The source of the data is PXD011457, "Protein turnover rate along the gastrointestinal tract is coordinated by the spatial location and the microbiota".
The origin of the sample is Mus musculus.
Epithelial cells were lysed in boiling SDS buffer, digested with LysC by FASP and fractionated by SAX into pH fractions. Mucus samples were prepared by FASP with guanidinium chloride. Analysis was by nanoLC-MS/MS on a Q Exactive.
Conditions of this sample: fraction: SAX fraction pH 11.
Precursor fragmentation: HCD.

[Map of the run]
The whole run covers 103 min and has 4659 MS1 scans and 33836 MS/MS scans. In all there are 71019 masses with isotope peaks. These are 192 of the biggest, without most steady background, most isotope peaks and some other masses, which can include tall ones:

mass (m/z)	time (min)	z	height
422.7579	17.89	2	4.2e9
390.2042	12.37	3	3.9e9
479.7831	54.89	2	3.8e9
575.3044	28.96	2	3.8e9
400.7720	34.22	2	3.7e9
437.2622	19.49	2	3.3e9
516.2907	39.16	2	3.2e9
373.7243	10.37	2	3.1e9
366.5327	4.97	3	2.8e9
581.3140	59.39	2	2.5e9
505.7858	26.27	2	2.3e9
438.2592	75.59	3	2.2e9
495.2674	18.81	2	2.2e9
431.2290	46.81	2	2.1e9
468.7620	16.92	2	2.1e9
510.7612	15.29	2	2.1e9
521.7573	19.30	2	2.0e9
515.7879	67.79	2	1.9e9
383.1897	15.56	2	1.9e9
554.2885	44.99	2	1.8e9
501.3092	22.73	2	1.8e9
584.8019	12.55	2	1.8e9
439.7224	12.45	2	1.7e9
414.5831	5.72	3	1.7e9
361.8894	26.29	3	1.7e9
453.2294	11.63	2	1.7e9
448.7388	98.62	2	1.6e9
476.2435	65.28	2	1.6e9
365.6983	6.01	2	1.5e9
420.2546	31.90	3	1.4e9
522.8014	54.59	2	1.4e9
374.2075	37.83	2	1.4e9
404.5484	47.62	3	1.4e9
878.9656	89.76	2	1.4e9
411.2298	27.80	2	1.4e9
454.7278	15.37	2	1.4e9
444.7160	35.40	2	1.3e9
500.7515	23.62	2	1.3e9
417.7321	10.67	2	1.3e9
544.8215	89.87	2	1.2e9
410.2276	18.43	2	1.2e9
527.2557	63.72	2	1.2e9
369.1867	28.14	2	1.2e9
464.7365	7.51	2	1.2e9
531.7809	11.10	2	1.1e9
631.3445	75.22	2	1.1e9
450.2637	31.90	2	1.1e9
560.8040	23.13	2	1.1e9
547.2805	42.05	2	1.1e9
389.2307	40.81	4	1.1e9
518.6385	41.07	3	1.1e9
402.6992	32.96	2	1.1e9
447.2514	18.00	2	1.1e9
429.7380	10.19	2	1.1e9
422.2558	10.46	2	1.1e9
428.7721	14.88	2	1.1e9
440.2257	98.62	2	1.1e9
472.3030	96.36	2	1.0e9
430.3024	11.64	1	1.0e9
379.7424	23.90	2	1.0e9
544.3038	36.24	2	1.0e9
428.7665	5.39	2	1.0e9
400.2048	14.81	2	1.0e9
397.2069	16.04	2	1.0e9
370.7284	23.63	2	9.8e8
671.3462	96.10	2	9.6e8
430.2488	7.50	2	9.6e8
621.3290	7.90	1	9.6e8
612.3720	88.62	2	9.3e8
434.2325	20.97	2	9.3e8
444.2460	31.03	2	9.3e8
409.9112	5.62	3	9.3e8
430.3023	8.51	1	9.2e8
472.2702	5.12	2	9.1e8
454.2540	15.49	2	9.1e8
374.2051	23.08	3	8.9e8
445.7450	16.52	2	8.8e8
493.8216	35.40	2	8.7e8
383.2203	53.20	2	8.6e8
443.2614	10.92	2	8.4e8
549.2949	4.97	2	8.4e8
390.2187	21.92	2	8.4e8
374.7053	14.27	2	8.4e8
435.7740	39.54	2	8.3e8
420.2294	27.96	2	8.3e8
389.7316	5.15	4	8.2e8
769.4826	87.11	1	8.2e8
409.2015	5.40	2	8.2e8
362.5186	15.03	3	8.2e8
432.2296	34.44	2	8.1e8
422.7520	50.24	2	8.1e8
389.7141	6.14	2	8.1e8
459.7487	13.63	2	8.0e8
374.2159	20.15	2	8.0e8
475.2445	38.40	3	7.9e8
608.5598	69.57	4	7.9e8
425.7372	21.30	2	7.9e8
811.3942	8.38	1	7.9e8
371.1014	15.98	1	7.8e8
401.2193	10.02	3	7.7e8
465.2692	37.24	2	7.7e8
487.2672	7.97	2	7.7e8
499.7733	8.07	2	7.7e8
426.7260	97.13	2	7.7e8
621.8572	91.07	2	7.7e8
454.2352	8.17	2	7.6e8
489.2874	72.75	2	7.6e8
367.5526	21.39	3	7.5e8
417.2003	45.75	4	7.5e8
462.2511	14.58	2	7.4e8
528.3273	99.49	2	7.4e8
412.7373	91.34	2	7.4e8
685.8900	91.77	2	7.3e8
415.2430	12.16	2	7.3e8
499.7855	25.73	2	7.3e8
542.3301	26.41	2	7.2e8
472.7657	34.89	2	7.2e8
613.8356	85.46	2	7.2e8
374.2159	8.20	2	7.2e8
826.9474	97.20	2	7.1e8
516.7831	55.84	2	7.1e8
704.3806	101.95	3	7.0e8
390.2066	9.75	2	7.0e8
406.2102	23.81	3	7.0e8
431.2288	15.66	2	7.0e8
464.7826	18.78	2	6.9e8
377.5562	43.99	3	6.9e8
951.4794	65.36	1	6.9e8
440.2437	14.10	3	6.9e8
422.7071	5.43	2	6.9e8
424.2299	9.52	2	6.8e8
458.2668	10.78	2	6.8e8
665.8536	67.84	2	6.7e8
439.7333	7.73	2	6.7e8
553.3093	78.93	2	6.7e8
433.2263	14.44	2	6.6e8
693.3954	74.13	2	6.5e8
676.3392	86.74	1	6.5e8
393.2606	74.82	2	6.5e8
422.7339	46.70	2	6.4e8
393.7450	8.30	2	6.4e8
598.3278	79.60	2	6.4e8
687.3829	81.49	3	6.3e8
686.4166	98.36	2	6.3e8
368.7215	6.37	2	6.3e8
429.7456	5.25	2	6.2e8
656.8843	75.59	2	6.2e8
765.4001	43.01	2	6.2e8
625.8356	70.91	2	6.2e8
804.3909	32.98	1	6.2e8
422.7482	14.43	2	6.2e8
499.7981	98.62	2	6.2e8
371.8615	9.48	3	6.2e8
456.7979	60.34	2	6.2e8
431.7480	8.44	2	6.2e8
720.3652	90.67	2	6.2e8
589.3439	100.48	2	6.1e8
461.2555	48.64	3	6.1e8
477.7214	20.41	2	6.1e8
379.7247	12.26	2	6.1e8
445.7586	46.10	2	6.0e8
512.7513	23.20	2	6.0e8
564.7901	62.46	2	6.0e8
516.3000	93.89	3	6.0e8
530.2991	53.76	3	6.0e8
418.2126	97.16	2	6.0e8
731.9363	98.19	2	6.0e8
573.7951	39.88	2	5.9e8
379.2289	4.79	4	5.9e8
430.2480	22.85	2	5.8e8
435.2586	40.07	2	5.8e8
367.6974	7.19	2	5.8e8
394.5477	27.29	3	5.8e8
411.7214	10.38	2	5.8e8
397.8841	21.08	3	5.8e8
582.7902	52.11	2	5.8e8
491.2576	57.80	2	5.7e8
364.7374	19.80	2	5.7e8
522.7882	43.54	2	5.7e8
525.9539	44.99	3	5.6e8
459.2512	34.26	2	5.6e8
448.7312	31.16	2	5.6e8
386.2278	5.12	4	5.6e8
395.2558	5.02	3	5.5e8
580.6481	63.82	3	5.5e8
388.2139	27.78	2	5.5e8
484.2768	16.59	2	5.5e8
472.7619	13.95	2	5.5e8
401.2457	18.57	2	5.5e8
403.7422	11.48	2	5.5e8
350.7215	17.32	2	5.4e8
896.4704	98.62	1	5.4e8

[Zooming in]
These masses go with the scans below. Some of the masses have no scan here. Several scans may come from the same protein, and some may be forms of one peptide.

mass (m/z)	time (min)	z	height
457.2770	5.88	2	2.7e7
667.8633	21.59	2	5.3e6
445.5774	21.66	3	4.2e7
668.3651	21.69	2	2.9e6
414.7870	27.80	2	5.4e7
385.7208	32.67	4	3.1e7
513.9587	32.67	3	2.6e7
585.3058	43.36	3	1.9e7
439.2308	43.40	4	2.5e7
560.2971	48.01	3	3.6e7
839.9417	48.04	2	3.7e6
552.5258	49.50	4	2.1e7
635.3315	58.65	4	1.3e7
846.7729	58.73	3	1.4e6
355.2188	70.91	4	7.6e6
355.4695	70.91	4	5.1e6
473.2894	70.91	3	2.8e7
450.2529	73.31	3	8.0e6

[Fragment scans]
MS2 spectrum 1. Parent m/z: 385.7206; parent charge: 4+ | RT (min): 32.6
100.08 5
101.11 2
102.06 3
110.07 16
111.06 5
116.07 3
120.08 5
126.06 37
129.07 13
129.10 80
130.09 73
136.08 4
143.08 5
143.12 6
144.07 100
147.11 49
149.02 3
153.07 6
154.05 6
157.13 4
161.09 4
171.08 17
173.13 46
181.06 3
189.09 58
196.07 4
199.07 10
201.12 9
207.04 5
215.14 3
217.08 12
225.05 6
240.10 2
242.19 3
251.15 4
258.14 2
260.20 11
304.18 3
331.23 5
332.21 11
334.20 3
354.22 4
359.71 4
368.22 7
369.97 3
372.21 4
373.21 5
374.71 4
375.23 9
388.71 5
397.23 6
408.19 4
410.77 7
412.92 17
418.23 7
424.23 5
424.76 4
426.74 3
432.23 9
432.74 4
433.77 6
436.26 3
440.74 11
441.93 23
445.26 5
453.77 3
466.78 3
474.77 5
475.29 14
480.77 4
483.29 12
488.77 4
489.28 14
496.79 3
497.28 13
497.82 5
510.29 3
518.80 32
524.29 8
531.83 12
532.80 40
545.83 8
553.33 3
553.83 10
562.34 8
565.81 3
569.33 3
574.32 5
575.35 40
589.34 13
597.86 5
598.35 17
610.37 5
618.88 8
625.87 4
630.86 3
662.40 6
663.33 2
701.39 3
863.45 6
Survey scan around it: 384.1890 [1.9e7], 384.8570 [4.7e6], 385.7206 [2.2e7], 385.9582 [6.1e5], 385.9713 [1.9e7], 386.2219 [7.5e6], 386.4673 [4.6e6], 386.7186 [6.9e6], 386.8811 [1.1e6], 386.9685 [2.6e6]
Leading candidate: DTSLETRRHLALK [very strong]
Assignments: 101.11 (K immonium) | 102.06 (E immonium) | 110.07 (H immonium) | 129.10 (y1-H2O) | 130.09 (y1-NH3) | 147.11 (y1) | 189.09 (a2) | 199.07 (b2-H2O) | 217.08 (b2) | 242.19 (y2-H2O) | 260.20 (y2) | 331.23 (y3) | 332.21 (y8+++) | 375.23 (y9+++) | 412.92 (y10+++) | 441.93 (y11+++) | 497.82 (y8++) | 553.33 (y9-H2O++) | 553.83 (y9-NH3++) | 562.34 (y9++) | 610.37 (y10-NH3++) | 618.88 (y10++) | 662.40 (y11++)

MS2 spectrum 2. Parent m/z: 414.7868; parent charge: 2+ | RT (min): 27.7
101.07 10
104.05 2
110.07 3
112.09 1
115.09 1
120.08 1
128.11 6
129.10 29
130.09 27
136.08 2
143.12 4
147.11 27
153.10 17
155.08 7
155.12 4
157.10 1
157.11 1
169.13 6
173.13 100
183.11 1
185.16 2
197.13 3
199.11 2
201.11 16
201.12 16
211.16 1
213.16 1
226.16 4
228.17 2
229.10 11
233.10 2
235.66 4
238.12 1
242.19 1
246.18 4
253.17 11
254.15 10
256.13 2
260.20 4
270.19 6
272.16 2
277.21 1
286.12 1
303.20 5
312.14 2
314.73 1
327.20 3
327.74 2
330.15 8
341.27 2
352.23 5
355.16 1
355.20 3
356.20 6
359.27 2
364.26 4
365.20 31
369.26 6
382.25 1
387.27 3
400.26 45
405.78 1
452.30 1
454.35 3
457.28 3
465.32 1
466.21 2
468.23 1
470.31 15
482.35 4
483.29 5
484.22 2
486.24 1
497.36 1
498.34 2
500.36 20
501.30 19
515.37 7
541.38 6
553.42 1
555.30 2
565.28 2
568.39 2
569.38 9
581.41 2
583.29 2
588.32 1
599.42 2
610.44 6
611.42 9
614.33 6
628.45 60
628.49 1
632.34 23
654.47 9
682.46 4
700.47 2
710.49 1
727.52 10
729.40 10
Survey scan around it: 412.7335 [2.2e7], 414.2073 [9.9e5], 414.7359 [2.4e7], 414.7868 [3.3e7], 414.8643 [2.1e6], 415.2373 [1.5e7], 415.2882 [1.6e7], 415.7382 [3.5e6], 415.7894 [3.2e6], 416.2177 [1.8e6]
Leading candidate: TVIRVLK [very strong]
Assignments: 112.09 (R-NH3 immonium) | 129.10 (y1-H2O) | 130.09 (y1-NH3) | 147.11 (y1) | 173.13 (a2) | 183.11 (b2-H2O) | 185.16 (int VI-CO) | 201.12 (b2) | 213.16 (int VI) | 235.66 (b4++) | 242.19 (y2-H2O) | 260.20 (y2) | 270.19 (int IR) | 314.73 (y5++) | 359.27 (y3) | 364.26 (y6++) | 369.26 (int VIR) | 405.78 (parent-H2O++) | 452.30 (b4-H2O) | 470.31 (b4) | 482.35 (int IRVL) | 497.36 (y4-H2O) | 498.34 (y4-NH3) | 515.37 (y4) | 541.38 (a5) | 569.38 (b5) | 611.42 (y5-NH3) | 628.45 (y5) | 654.47 (a6) | 682.46 (b6) | 710.49 (y6-NH3) | 727.52 (y6)
Likely co-fragmented peptide: VPMTPGVK, 2+, precursor 414.74. Ions: 197.13 (b2) | 246.18 (y2) | 303.20 (y3) | 400.26 (y4) | 501.30 (y5) | 583.29 (b6) | 632.34 (y6) | 729.40 (y7)

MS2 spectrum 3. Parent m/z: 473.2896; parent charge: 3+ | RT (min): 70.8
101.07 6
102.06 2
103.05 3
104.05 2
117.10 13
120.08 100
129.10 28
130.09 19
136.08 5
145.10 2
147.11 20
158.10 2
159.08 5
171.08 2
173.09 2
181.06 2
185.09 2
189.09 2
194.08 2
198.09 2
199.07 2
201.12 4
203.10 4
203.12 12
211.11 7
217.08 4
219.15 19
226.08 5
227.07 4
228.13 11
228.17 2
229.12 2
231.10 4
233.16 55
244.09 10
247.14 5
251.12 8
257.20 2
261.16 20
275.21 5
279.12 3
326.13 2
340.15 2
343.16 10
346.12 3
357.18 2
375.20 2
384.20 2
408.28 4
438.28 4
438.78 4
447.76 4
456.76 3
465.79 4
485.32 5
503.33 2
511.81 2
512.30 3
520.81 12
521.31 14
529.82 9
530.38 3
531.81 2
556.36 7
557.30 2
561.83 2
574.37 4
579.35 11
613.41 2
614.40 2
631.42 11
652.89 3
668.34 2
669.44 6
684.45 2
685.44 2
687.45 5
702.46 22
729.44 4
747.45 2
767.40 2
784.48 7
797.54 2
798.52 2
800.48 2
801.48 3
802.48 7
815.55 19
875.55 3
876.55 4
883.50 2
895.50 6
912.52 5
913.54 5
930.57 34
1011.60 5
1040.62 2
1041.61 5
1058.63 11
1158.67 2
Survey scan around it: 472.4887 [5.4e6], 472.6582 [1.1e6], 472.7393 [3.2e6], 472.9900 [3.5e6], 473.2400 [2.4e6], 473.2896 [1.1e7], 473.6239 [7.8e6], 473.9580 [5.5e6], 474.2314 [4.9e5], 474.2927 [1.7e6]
Leading candidate: LFVQDLATRVKK [very strong]
Assignments: 101.07 (Q immonium) | 120.08 (F immonium) | 129.10 (y1-H2O) | 130.09 (y1-NH3) | 145.10 (int AT-CO) | 147.11 (y1) | 173.09 (int AT) | 201.12 (int DL-CO) | 219.15 (int FV-CO) | 228.13 (int VQ) | 228.17 (int VK) | 229.12 (int DL) | 233.16 (a2) | 244.09 (int QD) | 247.14 (int FV) | 257.20 (y2-H2O) | 261.16 (b2) | 275.21 (y2) | 343.16 (int VQD) | 357.18 (int QDL) | 375.20 (int FVQ) | 408.28 (y7++) | 465.79 (y8++) | 485.32 (int TRVK) | 520.81 (y9-H2O++) | 521.31 (y9-NH3++) | 529.82 (y9++) | 530.38 (y4) | 579.35 (y10++) | 613.41 (y5-H2O) | 614.40 (y5-NH3) | 631.42 (y5) | 652.89 (y11++) | 684.45 (y6-H2O) | 685.44 (y6-NH3) | 702.46 (y6) | 797.54 (y7-H2O) | 798.52 (y7-NH3) | 815.55 (y7) | 913.54 (y8-NH3) | 930.57 (y8) | 1040.62 (y9-H2O) | 1041.61 (y9-NH3) | 1058.63 (y9)

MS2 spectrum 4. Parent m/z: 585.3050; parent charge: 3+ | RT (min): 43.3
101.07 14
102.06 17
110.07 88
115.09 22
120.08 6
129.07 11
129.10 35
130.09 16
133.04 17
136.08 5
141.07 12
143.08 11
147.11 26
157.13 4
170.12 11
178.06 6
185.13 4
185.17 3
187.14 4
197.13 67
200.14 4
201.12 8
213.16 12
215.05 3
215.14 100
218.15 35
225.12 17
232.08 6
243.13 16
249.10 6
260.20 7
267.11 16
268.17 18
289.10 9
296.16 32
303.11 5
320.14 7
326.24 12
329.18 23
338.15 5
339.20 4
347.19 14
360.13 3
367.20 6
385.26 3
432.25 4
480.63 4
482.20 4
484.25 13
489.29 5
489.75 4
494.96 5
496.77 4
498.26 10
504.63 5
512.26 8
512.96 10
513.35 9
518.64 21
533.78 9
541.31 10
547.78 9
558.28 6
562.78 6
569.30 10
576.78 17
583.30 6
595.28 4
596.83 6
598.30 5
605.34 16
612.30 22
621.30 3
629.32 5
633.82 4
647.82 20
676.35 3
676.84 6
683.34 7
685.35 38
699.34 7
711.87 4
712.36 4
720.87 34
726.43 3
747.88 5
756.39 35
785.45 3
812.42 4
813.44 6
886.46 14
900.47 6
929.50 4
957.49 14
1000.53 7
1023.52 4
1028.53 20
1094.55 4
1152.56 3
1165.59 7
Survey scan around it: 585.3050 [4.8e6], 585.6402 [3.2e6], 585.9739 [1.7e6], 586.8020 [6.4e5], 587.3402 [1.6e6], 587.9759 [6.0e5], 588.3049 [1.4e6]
Leading candidate: ELAAC[Carbamidomethyl]QLRISQHEAK [very strong]
Assignments: 101.07 (Q immonium) | 102.06 (a1) | 110.07 (H immonium) | 115.09 (int AA-CO) | 129.10 (y1-H2O) | 130.09 (y1-NH3) | 133.04 (C(cam) immonium) | 143.08 (int AA) | 147.11 (y1) | 157.13 (int LA-CO) | 185.13 (int LA) | 200.14 (y2-H2O) | 201.12 (y2-NH3) | 215.14 (a2) | 218.15 (y2) | 225.12 (b2-H2O) | 232.08 (int AC[Carbamidomethyl]) | 243.13 (b2) | 249.10 (int HE-H2O) | 267.11 (int HE) | 289.10 (int C[Carbamidomethyl]Q) | 296.16 (b3-H2O) | 303.11 (int AAC[Carbamidomethyl]) | 320.14 (int HEA-H2O) | 329.18 (y3-H2O) | 338.15 (int HEA) | 347.19 (y3) | 360.13 (int AC[Carbamidomethyl]Q) | 367.20 (b4-H2O) | 482.20 (int SQHE) | 484.25 (y4) | 541.31 (y9++) | 558.28 (int C[Carbamidomethyl]QLR) | 595.28 (y5-NH3) | 596.83 (y10-NH3++) | 605.34 (y10++) | 676.35 (y11-H2O++) | 676.84 (y11-NH3++) | 685.35 (y11++) | 699.34 (y6) | 711.87 (y12-H2O++) | 712.36 (y12-NH3++) | 720.87 (y12++) | 747.88 (y13-NH3++) | 756.39 (y13++) | 812.42 (y7)

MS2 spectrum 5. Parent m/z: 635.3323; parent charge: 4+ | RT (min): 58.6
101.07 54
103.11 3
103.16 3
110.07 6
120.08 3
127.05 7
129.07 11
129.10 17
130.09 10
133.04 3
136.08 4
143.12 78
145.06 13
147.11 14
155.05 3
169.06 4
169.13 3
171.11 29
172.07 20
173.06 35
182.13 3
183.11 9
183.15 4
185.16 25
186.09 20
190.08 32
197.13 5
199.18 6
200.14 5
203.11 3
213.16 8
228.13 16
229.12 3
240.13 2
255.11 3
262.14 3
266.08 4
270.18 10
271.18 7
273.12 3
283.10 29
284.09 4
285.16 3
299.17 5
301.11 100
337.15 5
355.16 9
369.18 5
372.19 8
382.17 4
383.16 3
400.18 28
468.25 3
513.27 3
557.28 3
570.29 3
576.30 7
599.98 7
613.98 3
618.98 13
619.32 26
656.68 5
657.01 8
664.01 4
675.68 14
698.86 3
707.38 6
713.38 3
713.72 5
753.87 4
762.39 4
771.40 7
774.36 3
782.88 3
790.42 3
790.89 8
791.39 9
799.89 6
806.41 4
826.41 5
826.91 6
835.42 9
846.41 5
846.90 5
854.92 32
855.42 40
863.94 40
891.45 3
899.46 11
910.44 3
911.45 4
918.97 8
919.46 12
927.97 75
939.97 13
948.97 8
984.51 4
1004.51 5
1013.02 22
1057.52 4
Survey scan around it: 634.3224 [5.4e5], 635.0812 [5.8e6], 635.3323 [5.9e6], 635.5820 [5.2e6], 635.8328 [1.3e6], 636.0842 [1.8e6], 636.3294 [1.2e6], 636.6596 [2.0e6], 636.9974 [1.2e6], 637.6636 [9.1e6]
Leading candidate: DGQVIGIGAGQQSRIHC[Carbamidomethyl]TRLAGDK isolated at M+1 [very strong]
Assignments: 101.07 (Q immonium) | 110.07 (H immonium) | 129.07 (int GA) | 129.10 (y1-H2O) | 130.09 (y1-NH3) | 133.04 (C(cam) immonium) | 143.12 (int IG-CO) | 145.06 (a2) | 147.11 (y1) | 155.05 (b2-H2O) | 171.11 (int IG) | 173.06 (b2) | 185.16 (int VI-CO) | 186.09 (int GQ) | 200.14 (int QV-CO) | 213.16 (int VI) | 228.13 (int QV) | 262.14 (y2) | 270.18 (int VIG) | 273.12 (a3) | 283.10 (b3-H2O) | 284.09 (b3-NH3) | 285.16 (int GQV) | 299.17 (int GIGA) | 301.11 (b3) | 372.19 (y4-H2O) | 382.17 (b4-H2O) | 383.16 (b4-NH3) | 400.18 (b4) | 513.27 (b5) | 557.28 (y14+++) | 570.29 (b6) | 576.30 (y15+++) | 599.98 (y16+++) | 618.98 (y17+++) | 619.32 (y17+++ 13C) | 656.68 (y18+++) | 657.01 (y18+++ 13C) | 675.68 (y19+++) | 698.86 (y12-NH3++) | 707.38 (y12++) | 713.38 (y20+++) | 713.72 (y20+++ 13C) | 771.40 (y13++) | 826.91 (y14-NH3++) | 855.42 (y15-NH3++) | 863.94 (y15++) | 899.46 (y16++) | 918.97 (y17-H2O++) | 919.46 (y17-NH3++) | 927.97 (y17++) | 939.97 (b18++) | 984.51 (y18++) | 1004.51 (y19-NH3++) | 1013.02 (y19++) | 1057.52 (y9)

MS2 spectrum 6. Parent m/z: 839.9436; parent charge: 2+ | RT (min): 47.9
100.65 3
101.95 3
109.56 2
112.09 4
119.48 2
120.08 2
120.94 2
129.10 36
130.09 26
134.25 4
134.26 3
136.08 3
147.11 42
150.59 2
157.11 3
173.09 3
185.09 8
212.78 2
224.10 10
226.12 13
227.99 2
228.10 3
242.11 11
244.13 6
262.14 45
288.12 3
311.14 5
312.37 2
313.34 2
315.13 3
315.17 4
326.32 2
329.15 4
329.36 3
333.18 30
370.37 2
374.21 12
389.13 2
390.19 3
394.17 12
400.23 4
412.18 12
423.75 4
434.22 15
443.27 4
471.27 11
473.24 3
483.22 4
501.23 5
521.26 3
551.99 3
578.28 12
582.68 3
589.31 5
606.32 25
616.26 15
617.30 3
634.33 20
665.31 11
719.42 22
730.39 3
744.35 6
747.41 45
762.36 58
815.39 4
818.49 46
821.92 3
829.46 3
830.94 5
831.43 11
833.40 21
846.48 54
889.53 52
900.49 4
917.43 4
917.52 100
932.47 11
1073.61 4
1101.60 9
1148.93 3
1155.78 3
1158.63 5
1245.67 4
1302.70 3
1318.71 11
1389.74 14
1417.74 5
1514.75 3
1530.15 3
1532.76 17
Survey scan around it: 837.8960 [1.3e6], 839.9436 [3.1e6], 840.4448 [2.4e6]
Leading candidate: RSGVAYIVAPSGSTADK [very strong]
Assignments: 112.09 (R-NH3 immonium) | 129.10 (y1-H2O) | 130.09 (y1-NH3) | 136.08 (Y immonium) | 147.11 (y1) | 173.09 (int TA) | 185.09 (int PS) | 224.10 (int PSG-H2O) | 242.11 (int PSG) | 244.13 (y2-H2O) | 262.14 (y2) | 288.12 (int TAD) | 315.17 (y3-H2O) | 329.15 (int PSGS) | 333.18 (y3) | 400.23 (b4) | 423.75 (b8++) | 434.22 (y4) | 443.27 (a5) | 471.27 (b5) | 501.23 (int PSGSTA) | 521.26 (y5) | 578.28 (y6) | 617.30 (b6-NH3) | 634.33 (b6) | 665.31 (y7) | 719.42 (a7) | 730.39 (b7-NH3) | 744.35 (y8-H2O) | 747.41 (b7) | 762.36 (y8) | 815.39 (y9-H2O) | 818.49 (a8) | 829.46 (b8-NH3) | 830.94 (parent-H2O++) | 831.43 (parent-NH3++) | 833.40 (y9) | 846.48 (b8) | 889.53 (a9) | 900.49 (b9-NH3) | 917.52 (b9) | 932.47 (y10) | 1073.61 (a11) | 1101.60 (b11) | 1158.63 (b12) | 1245.67 (b13) | 1389.74 (a15) | 1417.74 (b15) | 1514.75 (b16-H2O) | 1532.76 (b16)

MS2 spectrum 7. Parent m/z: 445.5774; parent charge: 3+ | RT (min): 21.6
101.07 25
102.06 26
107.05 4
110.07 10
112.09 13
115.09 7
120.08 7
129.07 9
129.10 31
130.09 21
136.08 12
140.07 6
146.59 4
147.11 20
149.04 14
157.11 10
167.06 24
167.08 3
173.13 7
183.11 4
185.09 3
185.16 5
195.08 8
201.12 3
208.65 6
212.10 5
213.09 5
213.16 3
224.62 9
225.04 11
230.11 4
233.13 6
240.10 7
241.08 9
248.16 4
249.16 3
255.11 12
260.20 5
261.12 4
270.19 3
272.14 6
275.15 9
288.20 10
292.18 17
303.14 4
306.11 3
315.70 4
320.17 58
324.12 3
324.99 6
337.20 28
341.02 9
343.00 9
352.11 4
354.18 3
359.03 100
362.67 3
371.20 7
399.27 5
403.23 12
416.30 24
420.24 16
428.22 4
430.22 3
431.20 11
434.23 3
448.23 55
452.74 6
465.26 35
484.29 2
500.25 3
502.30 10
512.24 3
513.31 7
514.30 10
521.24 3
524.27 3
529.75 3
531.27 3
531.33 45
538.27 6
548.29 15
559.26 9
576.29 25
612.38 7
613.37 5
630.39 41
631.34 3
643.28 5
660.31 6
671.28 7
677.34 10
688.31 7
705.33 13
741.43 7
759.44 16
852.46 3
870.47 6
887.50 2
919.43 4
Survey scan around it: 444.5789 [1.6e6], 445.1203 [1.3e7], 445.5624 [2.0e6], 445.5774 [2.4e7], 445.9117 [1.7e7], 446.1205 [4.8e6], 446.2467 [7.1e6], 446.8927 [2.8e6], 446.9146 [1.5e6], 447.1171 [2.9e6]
Leading candidate: RYQQEVDRIK [very strong]
Assignments: 101.07 (Q immonium) | 102.06 (E immonium) | 112.09 (R-NH3 immonium) | 129.10 (y1-H2O) | 130.09 (y1-NH3) | 136.08 (Y immonium) | 147.11 (y1) | 208.65 (y3++) | 224.62 (b3++) | 260.20 (y2) | 270.19 (int RI) | 272.14 (int DR) | 292.18 (a2) | 303.14 (b2-NH3) | 315.70 (y5++) | 320.17 (b2) | 371.20 (int VDR) | 399.27 (y3-NH3) | 416.30 (y3) | 420.24 (a3) | 430.22 (b3-H2O) | 431.20 (b3-NH3) | 448.23 (b3) | 484.29 (int VDRI) | 500.25 (int EVDR) | 513.31 (y4-H2O) | 514.30 (y4-NH3) | 529.75 (b8-NH3++) | 531.33 (y4) | 538.27 (b8++) | 548.29 (a4) | 559.26 (b4-NH3) | 576.29 (b4) | 612.38 (y5-H2O) | 613.37 (y5-NH3) | 630.39 (y5) | 677.34 (a5) | 688.31 (b5-NH3) | 705.33 (b5) | 741.43 (y6-H2O) | 759.44 (y6) | 870.47 (y7-NH3) | 887.50 (y7) | 919.43 (b7)

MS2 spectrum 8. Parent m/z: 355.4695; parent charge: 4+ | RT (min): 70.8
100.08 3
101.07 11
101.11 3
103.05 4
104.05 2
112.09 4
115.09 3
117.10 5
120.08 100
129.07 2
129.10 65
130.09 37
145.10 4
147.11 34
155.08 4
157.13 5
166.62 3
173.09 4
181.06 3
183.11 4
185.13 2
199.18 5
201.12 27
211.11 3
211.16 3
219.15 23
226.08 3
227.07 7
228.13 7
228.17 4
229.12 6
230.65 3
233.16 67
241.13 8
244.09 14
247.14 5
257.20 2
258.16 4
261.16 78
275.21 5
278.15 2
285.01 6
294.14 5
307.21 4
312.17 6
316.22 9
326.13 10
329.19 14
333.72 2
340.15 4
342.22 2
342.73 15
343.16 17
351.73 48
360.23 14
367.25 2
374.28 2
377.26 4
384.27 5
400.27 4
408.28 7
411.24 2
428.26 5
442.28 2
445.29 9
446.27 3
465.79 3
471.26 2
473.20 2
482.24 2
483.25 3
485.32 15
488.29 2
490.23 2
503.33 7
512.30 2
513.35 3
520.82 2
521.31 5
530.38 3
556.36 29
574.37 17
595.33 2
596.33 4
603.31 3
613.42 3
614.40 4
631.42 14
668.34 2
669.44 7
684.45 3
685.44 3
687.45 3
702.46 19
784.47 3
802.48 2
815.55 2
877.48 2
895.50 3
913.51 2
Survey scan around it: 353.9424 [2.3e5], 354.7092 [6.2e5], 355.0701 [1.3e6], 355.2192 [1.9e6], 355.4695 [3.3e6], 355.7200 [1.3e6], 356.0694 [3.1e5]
Leading candidate: LFVQDLATRVKK isolated at M+1 [very strong]
Assignments: 101.07 (Q immonium) | 101.11 (K immonium) | 112.09 (R-NH3 immonium) | 120.08 (F immonium) | 129.10 (y1-H2O) | 130.09 (y1-NH3) | 145.10 (int AT-CO) | 147.11 (y1) | 155.08 (int AT-H2O) | 157.13 (int LA-CO) | 173.09 (int AT) | 185.13 (int LA) | 201.12 (int DL-CO) | 219.15 (int FV-CO) | 228.13 (int VQ) | 228.17 (int VK) | 229.12 (int DL) | 233.16 (a2) | 244.09 (int QD) | 247.14 (int FV) | 257.20 (y2-H2O) | 258.16 (int TR) | 261.16 (b2) | 275.21 (y2) | 307.21 (y5-H2O++) | 316.22 (y5++) | 329.19 (int ATR) | 342.22 (b3-H2O) | 342.73 (y6-H2O++) | 343.16 (int VQD) | 351.73 (y6++) | 360.23 (b3) | 374.28 (y3) | 384.27 (int RVK) | 408.28 (y7++) | 428.26 (int ATRV) | 442.28 (int LATR) | 465.79 (y8++) | 471.26 (b4-NH3) | 485.32 (int TRVK) | 488.29 (b4) | 490.23 (int FVQD) | 513.35 (y4-NH3) | 520.82 (y9-H2O++) | 521.31 (y9-NH3++) | 530.38 (y4) | 603.31 (b5) | 613.42 (y5-H2O) | 614.40 (y5-NH3) | 631.42 (y5) | 684.45 (y6-H2O) | 685.44 (y6-NH3) | 702.46 (y6) | 815.55 (y7)

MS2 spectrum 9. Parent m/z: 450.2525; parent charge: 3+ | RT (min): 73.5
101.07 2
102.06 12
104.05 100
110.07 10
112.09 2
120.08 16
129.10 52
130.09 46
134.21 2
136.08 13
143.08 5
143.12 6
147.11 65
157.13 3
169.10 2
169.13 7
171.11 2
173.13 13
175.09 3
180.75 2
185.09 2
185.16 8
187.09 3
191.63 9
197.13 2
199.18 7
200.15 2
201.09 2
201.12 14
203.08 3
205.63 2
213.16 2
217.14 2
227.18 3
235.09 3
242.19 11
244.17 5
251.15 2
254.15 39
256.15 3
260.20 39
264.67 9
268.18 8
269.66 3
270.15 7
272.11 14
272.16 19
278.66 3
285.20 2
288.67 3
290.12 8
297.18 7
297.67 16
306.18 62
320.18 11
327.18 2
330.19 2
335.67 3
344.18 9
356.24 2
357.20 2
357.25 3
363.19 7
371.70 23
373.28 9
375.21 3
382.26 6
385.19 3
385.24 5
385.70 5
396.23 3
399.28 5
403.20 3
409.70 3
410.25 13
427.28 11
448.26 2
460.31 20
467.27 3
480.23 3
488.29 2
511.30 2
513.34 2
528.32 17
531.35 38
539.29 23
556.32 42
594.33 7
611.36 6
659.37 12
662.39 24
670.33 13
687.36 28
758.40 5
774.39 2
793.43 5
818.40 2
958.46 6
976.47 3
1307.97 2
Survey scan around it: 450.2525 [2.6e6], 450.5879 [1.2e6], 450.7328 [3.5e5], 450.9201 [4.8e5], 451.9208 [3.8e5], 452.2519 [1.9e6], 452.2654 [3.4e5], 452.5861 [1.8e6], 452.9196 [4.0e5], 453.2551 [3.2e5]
Leading candidate: KRAAEMMASLLK [very strong]
Assignments: 102.06 (E immonium) | 104.05 (M immonium) | 112.09 (R-NH3 immonium) | 129.10 (y1-H2O) | 130.09 (y1-NH3) | 143.08 (int AA) | 147.11 (y1) | 173.13 (int SL-CO) | 175.09 (int MA-CO) | 199.18 (int LL-CO) | 201.09 (int AE) | 201.12 (int SL) | 203.08 (int MA) | 205.63 (b4-NH3++) | 227.18 (int LL) | 242.19 (y2-H2O) | 254.15 (int ASL-H2O) | 260.20 (y2) | 268.18 (b2-NH3) | 269.66 (b5-H2O++) | 270.15 (b5-NH3++) | 272.11 (int MAS-H2O) | 272.16 (int ASL) | 278.66 (b5++) | 285.20 (b2) | 290.12 (int MAS) | 335.67 (b6-NH3++) | 344.18 (b6++) | 356.24 (b3) | 373.28 (y3) | 385.24 (int ASLL) | 399.28 (a4) | 403.20 (int MASL) | 409.70 (b7++) | 410.25 (b4-NH3) | 427.28 (b4) | 460.31 (y4) | 513.34 (y5-H2O) | 528.32 (a5) | 531.35 (y5) | 539.29 (b5-NH3) | 556.32 (b5) | 659.37 (a6) | 662.39 (y6) | 670.33 (b6-NH3) | 687.36 (b6) | 793.43 (y7) | 818.40 (b7) | 958.46 (b9-H2O) | 976.47 (b9)

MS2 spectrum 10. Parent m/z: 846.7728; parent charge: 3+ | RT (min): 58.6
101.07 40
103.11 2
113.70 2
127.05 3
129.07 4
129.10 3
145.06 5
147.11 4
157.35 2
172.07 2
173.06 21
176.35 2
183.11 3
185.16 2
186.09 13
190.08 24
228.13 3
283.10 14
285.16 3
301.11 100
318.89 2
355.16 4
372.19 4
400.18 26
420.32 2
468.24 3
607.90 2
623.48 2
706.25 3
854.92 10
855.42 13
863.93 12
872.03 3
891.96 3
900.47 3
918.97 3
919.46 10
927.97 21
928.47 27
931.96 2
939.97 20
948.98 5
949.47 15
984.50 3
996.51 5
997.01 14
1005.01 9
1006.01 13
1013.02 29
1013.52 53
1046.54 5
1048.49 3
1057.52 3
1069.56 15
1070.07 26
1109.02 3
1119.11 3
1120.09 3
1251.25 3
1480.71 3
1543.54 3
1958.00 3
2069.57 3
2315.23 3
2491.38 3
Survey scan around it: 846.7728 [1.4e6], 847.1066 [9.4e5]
Leading candidate: DGQVIGIGAGQQSRIHC[Carbamidomethyl]TRLAGDK isolated at M+1 [strong]
Assignments: 101.07 (Q immonium) | 129.07 (int GA) | 129.10 (y1-H2O) | 145.06 (a2) | 147.11 (y1) | 173.06 (b2) | 186.09 (int GQ) | 228.13 (int QV) | 283.10 (b3-H2O) | 285.16 (int GQV) | 301.11 (b3) | 372.19 (y4-H2O) | 400.18 (b4) | 855.42 (y15-NH3++) | 863.93 (y15++) | 918.97 (y17-H2O++) | 919.46 (y17-NH3++) | 927.97 (y17++) | 928.47 (y17++ 13C) | 939.97 (b18++) | 984.50 (y18++) | 996.51 (b11) | 1013.02 (y19++) | 1013.52 (y19++ 13C) | 1057.52 (y9) | 1069.56 (y20++) | 1070.07 (y20++ 13C) | 1119.11 (y21++)

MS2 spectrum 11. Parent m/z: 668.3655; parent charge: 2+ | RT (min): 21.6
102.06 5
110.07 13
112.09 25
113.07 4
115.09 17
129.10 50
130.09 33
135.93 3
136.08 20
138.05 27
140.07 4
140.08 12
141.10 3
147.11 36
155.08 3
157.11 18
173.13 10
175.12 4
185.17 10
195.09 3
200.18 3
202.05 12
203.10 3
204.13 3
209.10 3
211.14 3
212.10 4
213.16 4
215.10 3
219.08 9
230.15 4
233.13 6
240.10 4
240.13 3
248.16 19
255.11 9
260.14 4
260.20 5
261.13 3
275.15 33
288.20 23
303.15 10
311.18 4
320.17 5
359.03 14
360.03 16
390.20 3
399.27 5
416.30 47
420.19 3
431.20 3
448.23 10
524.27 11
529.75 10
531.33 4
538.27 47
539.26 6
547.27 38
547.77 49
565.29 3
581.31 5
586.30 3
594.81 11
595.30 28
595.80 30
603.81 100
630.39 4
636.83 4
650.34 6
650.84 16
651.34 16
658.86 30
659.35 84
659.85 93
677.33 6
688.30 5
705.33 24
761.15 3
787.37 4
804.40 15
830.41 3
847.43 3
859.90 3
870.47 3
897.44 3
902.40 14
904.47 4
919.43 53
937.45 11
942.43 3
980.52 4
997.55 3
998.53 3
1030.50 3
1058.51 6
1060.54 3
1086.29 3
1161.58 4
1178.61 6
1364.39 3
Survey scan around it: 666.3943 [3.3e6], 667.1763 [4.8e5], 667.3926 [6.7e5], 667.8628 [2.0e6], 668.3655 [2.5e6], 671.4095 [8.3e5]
Leading candidate: RYQQEVDRIK isolated at M+1 [very strong]
Assignments: 102.06 (E immonium) | 112.09 (R-NH3 immonium) | 129.10 (y1-H2O) | 130.09 (y1-NH3) | 136.08 (Y immonium) | 147.11 (y1) | 260.20 (y2) | 303.15 (b2-NH3) | 320.17 (b2) | 399.27 (y3-NH3) | 416.30 (y3) | 420.19 (int YQQ) | 431.20 (b3-NH3) | 448.23 (b3) | 529.75 (b8-NH3++) | 531.33 (y4) | 538.27 (b8++) | 586.30 (b9-NH3++) | 594.81 (b9++) | 630.39 (y5) | 658.86 (parent-H2O++) | 659.35 (parent-NH3++) | 659.85 (parent-NH3++ 13C) | 677.33 (a5) | 688.30 (b5-NH3) | 705.33 (b5) | 787.37 (b6-NH3) | 804.40 (b6) | 870.47 (y7-NH3) | 902.40 (b7-NH3) | 919.43 (b7) | 997.55 (y8-H2O) | 998.53 (y8-NH3) | 1058.51 (b8-NH3) | 1161.58 (y9-NH3) | 1178.61 (y9)

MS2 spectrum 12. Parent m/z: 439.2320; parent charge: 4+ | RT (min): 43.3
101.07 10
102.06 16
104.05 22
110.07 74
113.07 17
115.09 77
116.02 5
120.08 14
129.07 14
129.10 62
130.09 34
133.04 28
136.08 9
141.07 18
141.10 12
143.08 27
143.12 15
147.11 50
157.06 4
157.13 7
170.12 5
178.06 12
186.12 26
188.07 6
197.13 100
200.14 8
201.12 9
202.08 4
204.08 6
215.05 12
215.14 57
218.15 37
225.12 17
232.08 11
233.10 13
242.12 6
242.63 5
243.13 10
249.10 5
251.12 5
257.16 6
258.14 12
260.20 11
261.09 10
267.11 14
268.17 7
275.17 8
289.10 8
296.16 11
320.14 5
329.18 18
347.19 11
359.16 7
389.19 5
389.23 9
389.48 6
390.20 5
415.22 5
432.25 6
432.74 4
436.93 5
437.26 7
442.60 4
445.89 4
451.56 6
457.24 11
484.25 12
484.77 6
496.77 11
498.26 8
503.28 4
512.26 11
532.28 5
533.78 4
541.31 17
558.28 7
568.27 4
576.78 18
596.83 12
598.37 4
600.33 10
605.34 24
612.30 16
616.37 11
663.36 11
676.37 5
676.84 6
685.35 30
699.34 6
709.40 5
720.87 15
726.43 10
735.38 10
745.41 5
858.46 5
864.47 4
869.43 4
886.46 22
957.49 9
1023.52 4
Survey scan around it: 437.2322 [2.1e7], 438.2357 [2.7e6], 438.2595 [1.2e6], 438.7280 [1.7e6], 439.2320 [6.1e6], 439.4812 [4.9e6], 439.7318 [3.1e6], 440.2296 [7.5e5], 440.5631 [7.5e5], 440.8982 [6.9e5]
Same neutral mass as scan 4, at another charge and at about the same time. The peaks in common include that scan's y2, y3, y4, y6, y9++, y10++, y11++ and y12++.
Leading candidate: ELAAC[Carbamidomethyl]QLRISQHEAK [very strong]
Assignments: 101.07 (Q immonium) | 102.06 (a1) | 110.07 (H immonium) | 129.10 (y1-H2O) | 130.09 (y1-NH3) | 133.04 (C(cam) immonium) | 147.11 (y1) | 200.14 (y2-H2O) | 201.12 (y2-NH3) | 215.14 (a2) | 218.15 (y2) | 225.12 (b2-H2O) | 242.63 (y4++) | 243.13 (b2) | 296.16 (b3-H2O) | 329.18 (y3-H2O) | 347.19 (y3) | 457.24 (y11+++) | 484.25 (y4) | 484.77 (y8++) | 541.31 (y9++) | 558.28 (int C[Carbamidomethyl]QLR) | 596.83 (y10-NH3++) | 605.34 (y10++) | 676.84 (y11-NH3++) | 685.35 (y11++) | 699.34 (y6) | 720.87 (y12++)

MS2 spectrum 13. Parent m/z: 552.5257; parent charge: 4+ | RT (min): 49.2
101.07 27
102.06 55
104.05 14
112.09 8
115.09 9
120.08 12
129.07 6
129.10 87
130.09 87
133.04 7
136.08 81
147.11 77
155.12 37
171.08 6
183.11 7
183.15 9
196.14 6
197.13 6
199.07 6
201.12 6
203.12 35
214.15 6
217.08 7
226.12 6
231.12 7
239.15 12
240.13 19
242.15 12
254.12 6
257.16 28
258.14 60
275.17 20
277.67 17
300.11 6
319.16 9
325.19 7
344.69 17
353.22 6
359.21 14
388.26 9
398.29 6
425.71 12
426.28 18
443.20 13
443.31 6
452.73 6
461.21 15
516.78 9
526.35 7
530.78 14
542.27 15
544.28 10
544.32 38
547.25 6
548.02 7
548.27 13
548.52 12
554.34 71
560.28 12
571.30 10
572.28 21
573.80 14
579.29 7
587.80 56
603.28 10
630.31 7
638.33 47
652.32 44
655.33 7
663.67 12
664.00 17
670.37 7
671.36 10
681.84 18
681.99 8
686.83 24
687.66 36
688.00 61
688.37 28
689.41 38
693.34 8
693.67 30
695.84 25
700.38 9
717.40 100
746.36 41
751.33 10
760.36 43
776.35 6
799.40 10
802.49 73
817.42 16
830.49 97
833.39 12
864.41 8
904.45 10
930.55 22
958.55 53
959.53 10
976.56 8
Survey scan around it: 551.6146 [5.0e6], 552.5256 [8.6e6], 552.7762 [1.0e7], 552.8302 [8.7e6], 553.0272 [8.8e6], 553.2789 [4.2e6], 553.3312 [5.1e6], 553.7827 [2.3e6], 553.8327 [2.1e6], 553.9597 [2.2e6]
Leading candidate: VMC[Carbamidomethyl]RFRPLNESEVNRGDK [very strong]
Assignments: 102.06 (E immonium) | 104.05 (M immonium) | 112.09 (R-NH3 immonium) | 120.08 (F immonium) | 129.10 (y1-H2O) | 130.09 (y1-NH3) | 133.04 (C(cam) immonium) | 147.11 (y1) | 203.12 (a2) | 231.12 (b2) | 319.16 (y3) | 325.19 (int PLN) | 344.69 (y6++) | 425.71 (b6++) | 443.20 (int NRGD) | 452.73 (y8++) | 530.78 (b8++) | 547.25 (b4) | 548.02 (parent-H2O++++) | 548.27 (parent-NH3++++) | 548.52 (parent-NH3++++ 13C) | 571.30 (y5-H2O) | 572.28 (y5-NH3) | 579.29 (b9-NH3++) | 587.80 (b9++) | 630.31 (b15+++) | 652.32 (b10++) | 670.37 (y6-H2O) | 686.83 (b11-H2O++) | 687.66 (b17+++) | 688.00 (b17+++ 13C) | 688.37 (y6) | 695.84 (b11++) | 760.36 (b12++) | 799.40 (y7-H2O) | 817.42 (y7) | 833.39 (b6-NH3) | 904.45 (y8)

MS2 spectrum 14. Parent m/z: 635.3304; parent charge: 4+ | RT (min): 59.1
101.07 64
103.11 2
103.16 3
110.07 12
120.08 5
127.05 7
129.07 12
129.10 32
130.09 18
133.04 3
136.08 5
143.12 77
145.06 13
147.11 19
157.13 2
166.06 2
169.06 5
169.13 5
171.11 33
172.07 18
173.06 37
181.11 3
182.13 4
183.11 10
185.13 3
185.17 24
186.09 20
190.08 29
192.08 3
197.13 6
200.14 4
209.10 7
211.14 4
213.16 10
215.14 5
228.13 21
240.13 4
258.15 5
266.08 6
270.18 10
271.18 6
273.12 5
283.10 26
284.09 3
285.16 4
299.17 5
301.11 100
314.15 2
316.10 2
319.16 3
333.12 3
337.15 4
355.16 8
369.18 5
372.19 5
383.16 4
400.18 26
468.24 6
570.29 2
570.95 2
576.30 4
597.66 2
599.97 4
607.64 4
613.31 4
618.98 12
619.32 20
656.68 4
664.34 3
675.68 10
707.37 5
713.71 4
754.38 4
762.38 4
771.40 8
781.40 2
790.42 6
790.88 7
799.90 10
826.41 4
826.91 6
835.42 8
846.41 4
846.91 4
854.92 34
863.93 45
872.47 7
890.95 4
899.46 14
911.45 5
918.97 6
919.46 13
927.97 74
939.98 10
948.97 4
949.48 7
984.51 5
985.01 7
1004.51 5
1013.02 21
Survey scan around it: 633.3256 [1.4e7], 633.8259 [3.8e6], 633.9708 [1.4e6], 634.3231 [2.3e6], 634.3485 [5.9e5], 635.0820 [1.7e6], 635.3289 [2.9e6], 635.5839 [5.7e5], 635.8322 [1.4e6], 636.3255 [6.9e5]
Leading candidate: DGQVIGIGAGQQSRIHC[Carbamidomethyl]TRLAGDK isolated at M+1 [very strong]
Assignments: 101.07 (Q immonium) | 110.07 (H immonium) | 129.07 (int GA) | 129.10 (y1-H2O) | 130.09 (y1-NH3) | 133.04 (C(cam) immonium) | 143.12 (int IG-CO) | 145.06 (a2) | 147.11 (y1) | 157.13 (int LA-CO) | 171.11 (int IG) | 173.06 (b2) | 185.13 (int LA) | 185.17 (int VI-CO) | 186.09 (int GQ) | 200.14 (int QV-CO) | 213.16 (int VI) | 228.13 (int QV) | 270.18 (int VIG) | 273.12 (a3) | 283.10 (b3-H2O) | 284.09 (b3-NH3) | 285.16 (int GQV) | 299.17 (int GIGA) | 301.11 (b3) | 314.15 (int GQQ) | 319.16 (y3) | 372.19 (y4-H2O) | 383.16 (b4-NH3) | 400.18 (b4) | 570.29 (b6) | 576.30 (y15+++) | 599.97 (y16+++) | 618.98 (y17+++) | 619.32 (y17+++ 13C) | 656.68 (y18+++) | 675.68 (y19+++) | 707.37 (y12++) | 771.40 (y13++) | 826.91 (y14-NH3++) | 863.93 (y15++) | 890.95 (y16-NH3++) | 899.46 (y16++) | 918.97 (y17-H2O++) | 919.46 (y17-NH3++) | 927.97 (y17++) | 984.51 (y18++) | 985.01 (y18++ 13C) | 1004.51 (y19-NH3++) | 1013.02 (y19++)

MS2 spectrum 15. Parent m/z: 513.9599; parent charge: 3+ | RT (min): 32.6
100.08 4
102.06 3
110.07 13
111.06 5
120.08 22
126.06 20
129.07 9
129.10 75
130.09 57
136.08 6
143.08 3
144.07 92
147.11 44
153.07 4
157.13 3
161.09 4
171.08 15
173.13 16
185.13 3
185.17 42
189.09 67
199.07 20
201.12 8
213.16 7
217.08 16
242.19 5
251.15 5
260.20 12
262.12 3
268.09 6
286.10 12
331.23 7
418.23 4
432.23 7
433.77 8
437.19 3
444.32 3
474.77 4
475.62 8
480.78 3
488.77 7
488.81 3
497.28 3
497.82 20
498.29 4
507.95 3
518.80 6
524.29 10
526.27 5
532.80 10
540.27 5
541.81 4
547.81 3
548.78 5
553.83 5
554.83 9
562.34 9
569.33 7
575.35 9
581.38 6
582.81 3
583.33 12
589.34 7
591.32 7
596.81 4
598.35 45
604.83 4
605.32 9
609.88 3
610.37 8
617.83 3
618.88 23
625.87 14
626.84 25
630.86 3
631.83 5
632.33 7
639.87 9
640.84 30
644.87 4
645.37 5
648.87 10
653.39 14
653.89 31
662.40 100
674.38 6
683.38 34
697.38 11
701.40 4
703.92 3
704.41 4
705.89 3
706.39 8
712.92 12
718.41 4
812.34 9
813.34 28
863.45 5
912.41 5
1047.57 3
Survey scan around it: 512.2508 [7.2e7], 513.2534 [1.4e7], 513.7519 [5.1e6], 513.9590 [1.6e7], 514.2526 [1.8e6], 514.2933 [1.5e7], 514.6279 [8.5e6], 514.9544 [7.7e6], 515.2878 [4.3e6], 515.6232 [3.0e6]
The same neutral mass as scan 1, at another charge and at about the same time. Shared peaks include scan 1's b2, y1, y2, y3, y8++, y9++, y10++ and y11++.
Leading candidate: DTSLETRRHLALK [very strong]
Assignments: 102.06 (E immonium) | 110.07 (H immonium) | 129.10 (y1-H2O) | 130.09 (y1-NH3) | 147.11 (y1) | 157.13 (int LA-CO) | 173.13 (int SL-CO) | 185.13 (int LA) | 189.09 (a2) | 199.07 (b2-H2O) | 201.12 (int SL) | 217.08 (b2) | 242.19 (y2-H2O) | 251.15 (int HL) | 260.20 (y2) | 286.10 (b3-H2O) | 331.23 (y3) | 444.32 (y4) | 475.62 (y12+++) | 488.81 (y8-H2O++) | 497.82 (y8++) | 507.95 (parent-H2O+++) | 540.27 (b9-NH3++) | 548.78 (b9++) | 553.83 (y9-NH3++) | 562.34 (y9++) | 581.38 (y5) | 596.81 (b10-NH3++) | 605.32 (b10++) | 609.88 (y10-H2O++) | 610.37 (y10-NH3++) | 618.88 (y10++) | 631.83 (b11-H2O++) | 632.33 (b11-NH3++) | 640.84 (b11++) | 653.39 (y11-H2O++) | 653.89 (y11-NH3++) | 662.40 (y11++) | 697.38 (b12++) | 703.92 (y12-H2O++) | 704.41 (y12-NH3++) | 712.92 (y12++)

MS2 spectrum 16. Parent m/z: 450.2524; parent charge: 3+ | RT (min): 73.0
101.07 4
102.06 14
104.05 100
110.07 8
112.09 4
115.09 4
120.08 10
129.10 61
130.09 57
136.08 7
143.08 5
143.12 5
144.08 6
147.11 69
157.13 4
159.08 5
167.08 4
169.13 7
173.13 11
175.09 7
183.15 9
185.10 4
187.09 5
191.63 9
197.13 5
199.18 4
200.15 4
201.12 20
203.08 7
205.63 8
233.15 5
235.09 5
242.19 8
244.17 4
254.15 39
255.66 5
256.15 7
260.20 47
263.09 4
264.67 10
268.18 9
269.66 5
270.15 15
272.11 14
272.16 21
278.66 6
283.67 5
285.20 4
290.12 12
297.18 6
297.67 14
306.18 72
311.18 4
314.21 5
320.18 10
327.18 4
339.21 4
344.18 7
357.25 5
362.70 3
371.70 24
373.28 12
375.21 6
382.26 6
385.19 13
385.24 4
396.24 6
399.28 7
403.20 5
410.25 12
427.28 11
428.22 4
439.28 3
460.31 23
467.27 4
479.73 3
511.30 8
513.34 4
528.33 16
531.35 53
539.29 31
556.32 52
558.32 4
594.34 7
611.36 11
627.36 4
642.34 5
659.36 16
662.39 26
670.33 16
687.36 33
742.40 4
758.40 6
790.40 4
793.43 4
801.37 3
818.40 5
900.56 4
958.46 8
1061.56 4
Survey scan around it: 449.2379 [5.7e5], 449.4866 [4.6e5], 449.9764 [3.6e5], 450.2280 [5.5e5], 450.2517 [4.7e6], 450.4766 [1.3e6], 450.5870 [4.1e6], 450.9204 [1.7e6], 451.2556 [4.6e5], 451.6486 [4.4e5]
The same precursor as scan 9. Recurring here: that scan's b7, y1, y2, y3, y4, y5, y6 and y7.
Leading candidate: KRAAEMMASLLK [very strong]
Assignments: 102.06 (E immonium) | 104.05 (M immonium) | 112.09 (R-NH3 immonium) | 115.09 (int AA-CO) | 129.10 (y1-H2O) | 130.09 (y1-NH3) | 143.08 (int AA) | 147.11 (y1) | 159.08 (int AS) | 173.13 (int SL-CO) | 175.09 (int MA-CO) | 201.12 (int SL) | 203.08 (int MA) | 205.63 (b4-NH3++) | 235.09 (int MM-CO) | 242.19 (y2-H2O) | 254.15 (int ASL-H2O) | 260.20 (y2) | 263.09 (int MM) | 268.18 (b2-NH3) | 269.66 (b5-H2O++) | 270.15 (b5-NH3++) | 272.11 (int MAS-H2O) | 272.16 (int ASL) | 278.66 (b5++) | 285.20 (b2) | 290.12 (int MAS) | 314.21 (int SLL) | 339.21 (b3-NH3) | 344.18 (b6++) | 373.28 (y3) | 385.24 (int ASLL) | 399.28 (a4) | 403.20 (int MASL) | 410.25 (b4-NH3) | 427.28 (b4) | 428.22 (int RAAE) | 460.31 (y4) | 479.73 (b9-H2O++) | 513.34 (y5-H2O) | 528.33 (a5) | 531.35 (y5) | 539.29 (b5-NH3) | 556.32 (b5) | 659.36 (a6) | 662.39 (y6) | 670.33 (b6-NH3) | 687.36 (b6) | 790.40 (a7) | 793.43 (y7) | 801.37 (b7-NH3) | 818.40 (b7) | 958.46 (b9-H2O)

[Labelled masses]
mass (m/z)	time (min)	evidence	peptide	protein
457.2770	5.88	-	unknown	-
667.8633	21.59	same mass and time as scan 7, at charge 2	RYQQEVDRIK	Kif5b (or a close relative)
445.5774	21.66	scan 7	RYQQEVDRIK	Kif5b (or a close relative)
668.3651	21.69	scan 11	RYQQEVDRIK isolated at M+1	Kif5b (or a close relative)
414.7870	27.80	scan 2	TVIRVLK	Psma4
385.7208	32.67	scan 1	DTSLETRRHLALK	Atic
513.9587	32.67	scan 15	DTSLETRRHLALK	Atic
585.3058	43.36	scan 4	ELAAC[Carbamidomethyl]QLRISQHEAK	Kif5b
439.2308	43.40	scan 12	ELAAC[Carbamidomethyl]QLRISQHEAK	Kif5b
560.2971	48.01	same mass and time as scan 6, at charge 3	RSGVAYIVAPSGSTADK	Atic
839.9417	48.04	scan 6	RSGVAYIVAPSGSTADK	Atic
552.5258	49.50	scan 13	VMC[Carbamidomethyl]RFRPLNESEVNRGDK	Kif5b
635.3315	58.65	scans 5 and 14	DGQVIGIGAGQQSRIHC[Carbamidomethyl]TRLAGDK isolated at M+1	Atic
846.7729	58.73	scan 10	DGQVIGIGAGQQSRIHC[Carbamidomethyl]TRLAGDK isolated at M+1	Atic
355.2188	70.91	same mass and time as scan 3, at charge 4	LFVQDLATRVKK	Kif5b
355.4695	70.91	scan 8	LFVQDLATRVKK isolated at M+1	Kif5b
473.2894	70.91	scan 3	LFVQDLATRVKK	Kif5b
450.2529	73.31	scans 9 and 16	KRAAEMMASLLK	Kif5b

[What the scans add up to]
- Scans 1, 5, 6, 10, 14 and 15: 3 peptides of Bifunctional purine biosynthesis protein ATIC (Atic, Q9CWJ9). These scans cover residues 165-177, 438-461 and 553-569 of its 592 residues.
- Scans 3, 4, 7, 8, 9, 11, 12, 13 and 16: 5 peptides of Kinesin-1 heavy chain (Kif5b, Q61768). These scans cover residues 11-28, 549-560, 628-642, 802-813 and 894-903 of its 963 residues. 1 of the peptides could also come from a close relative.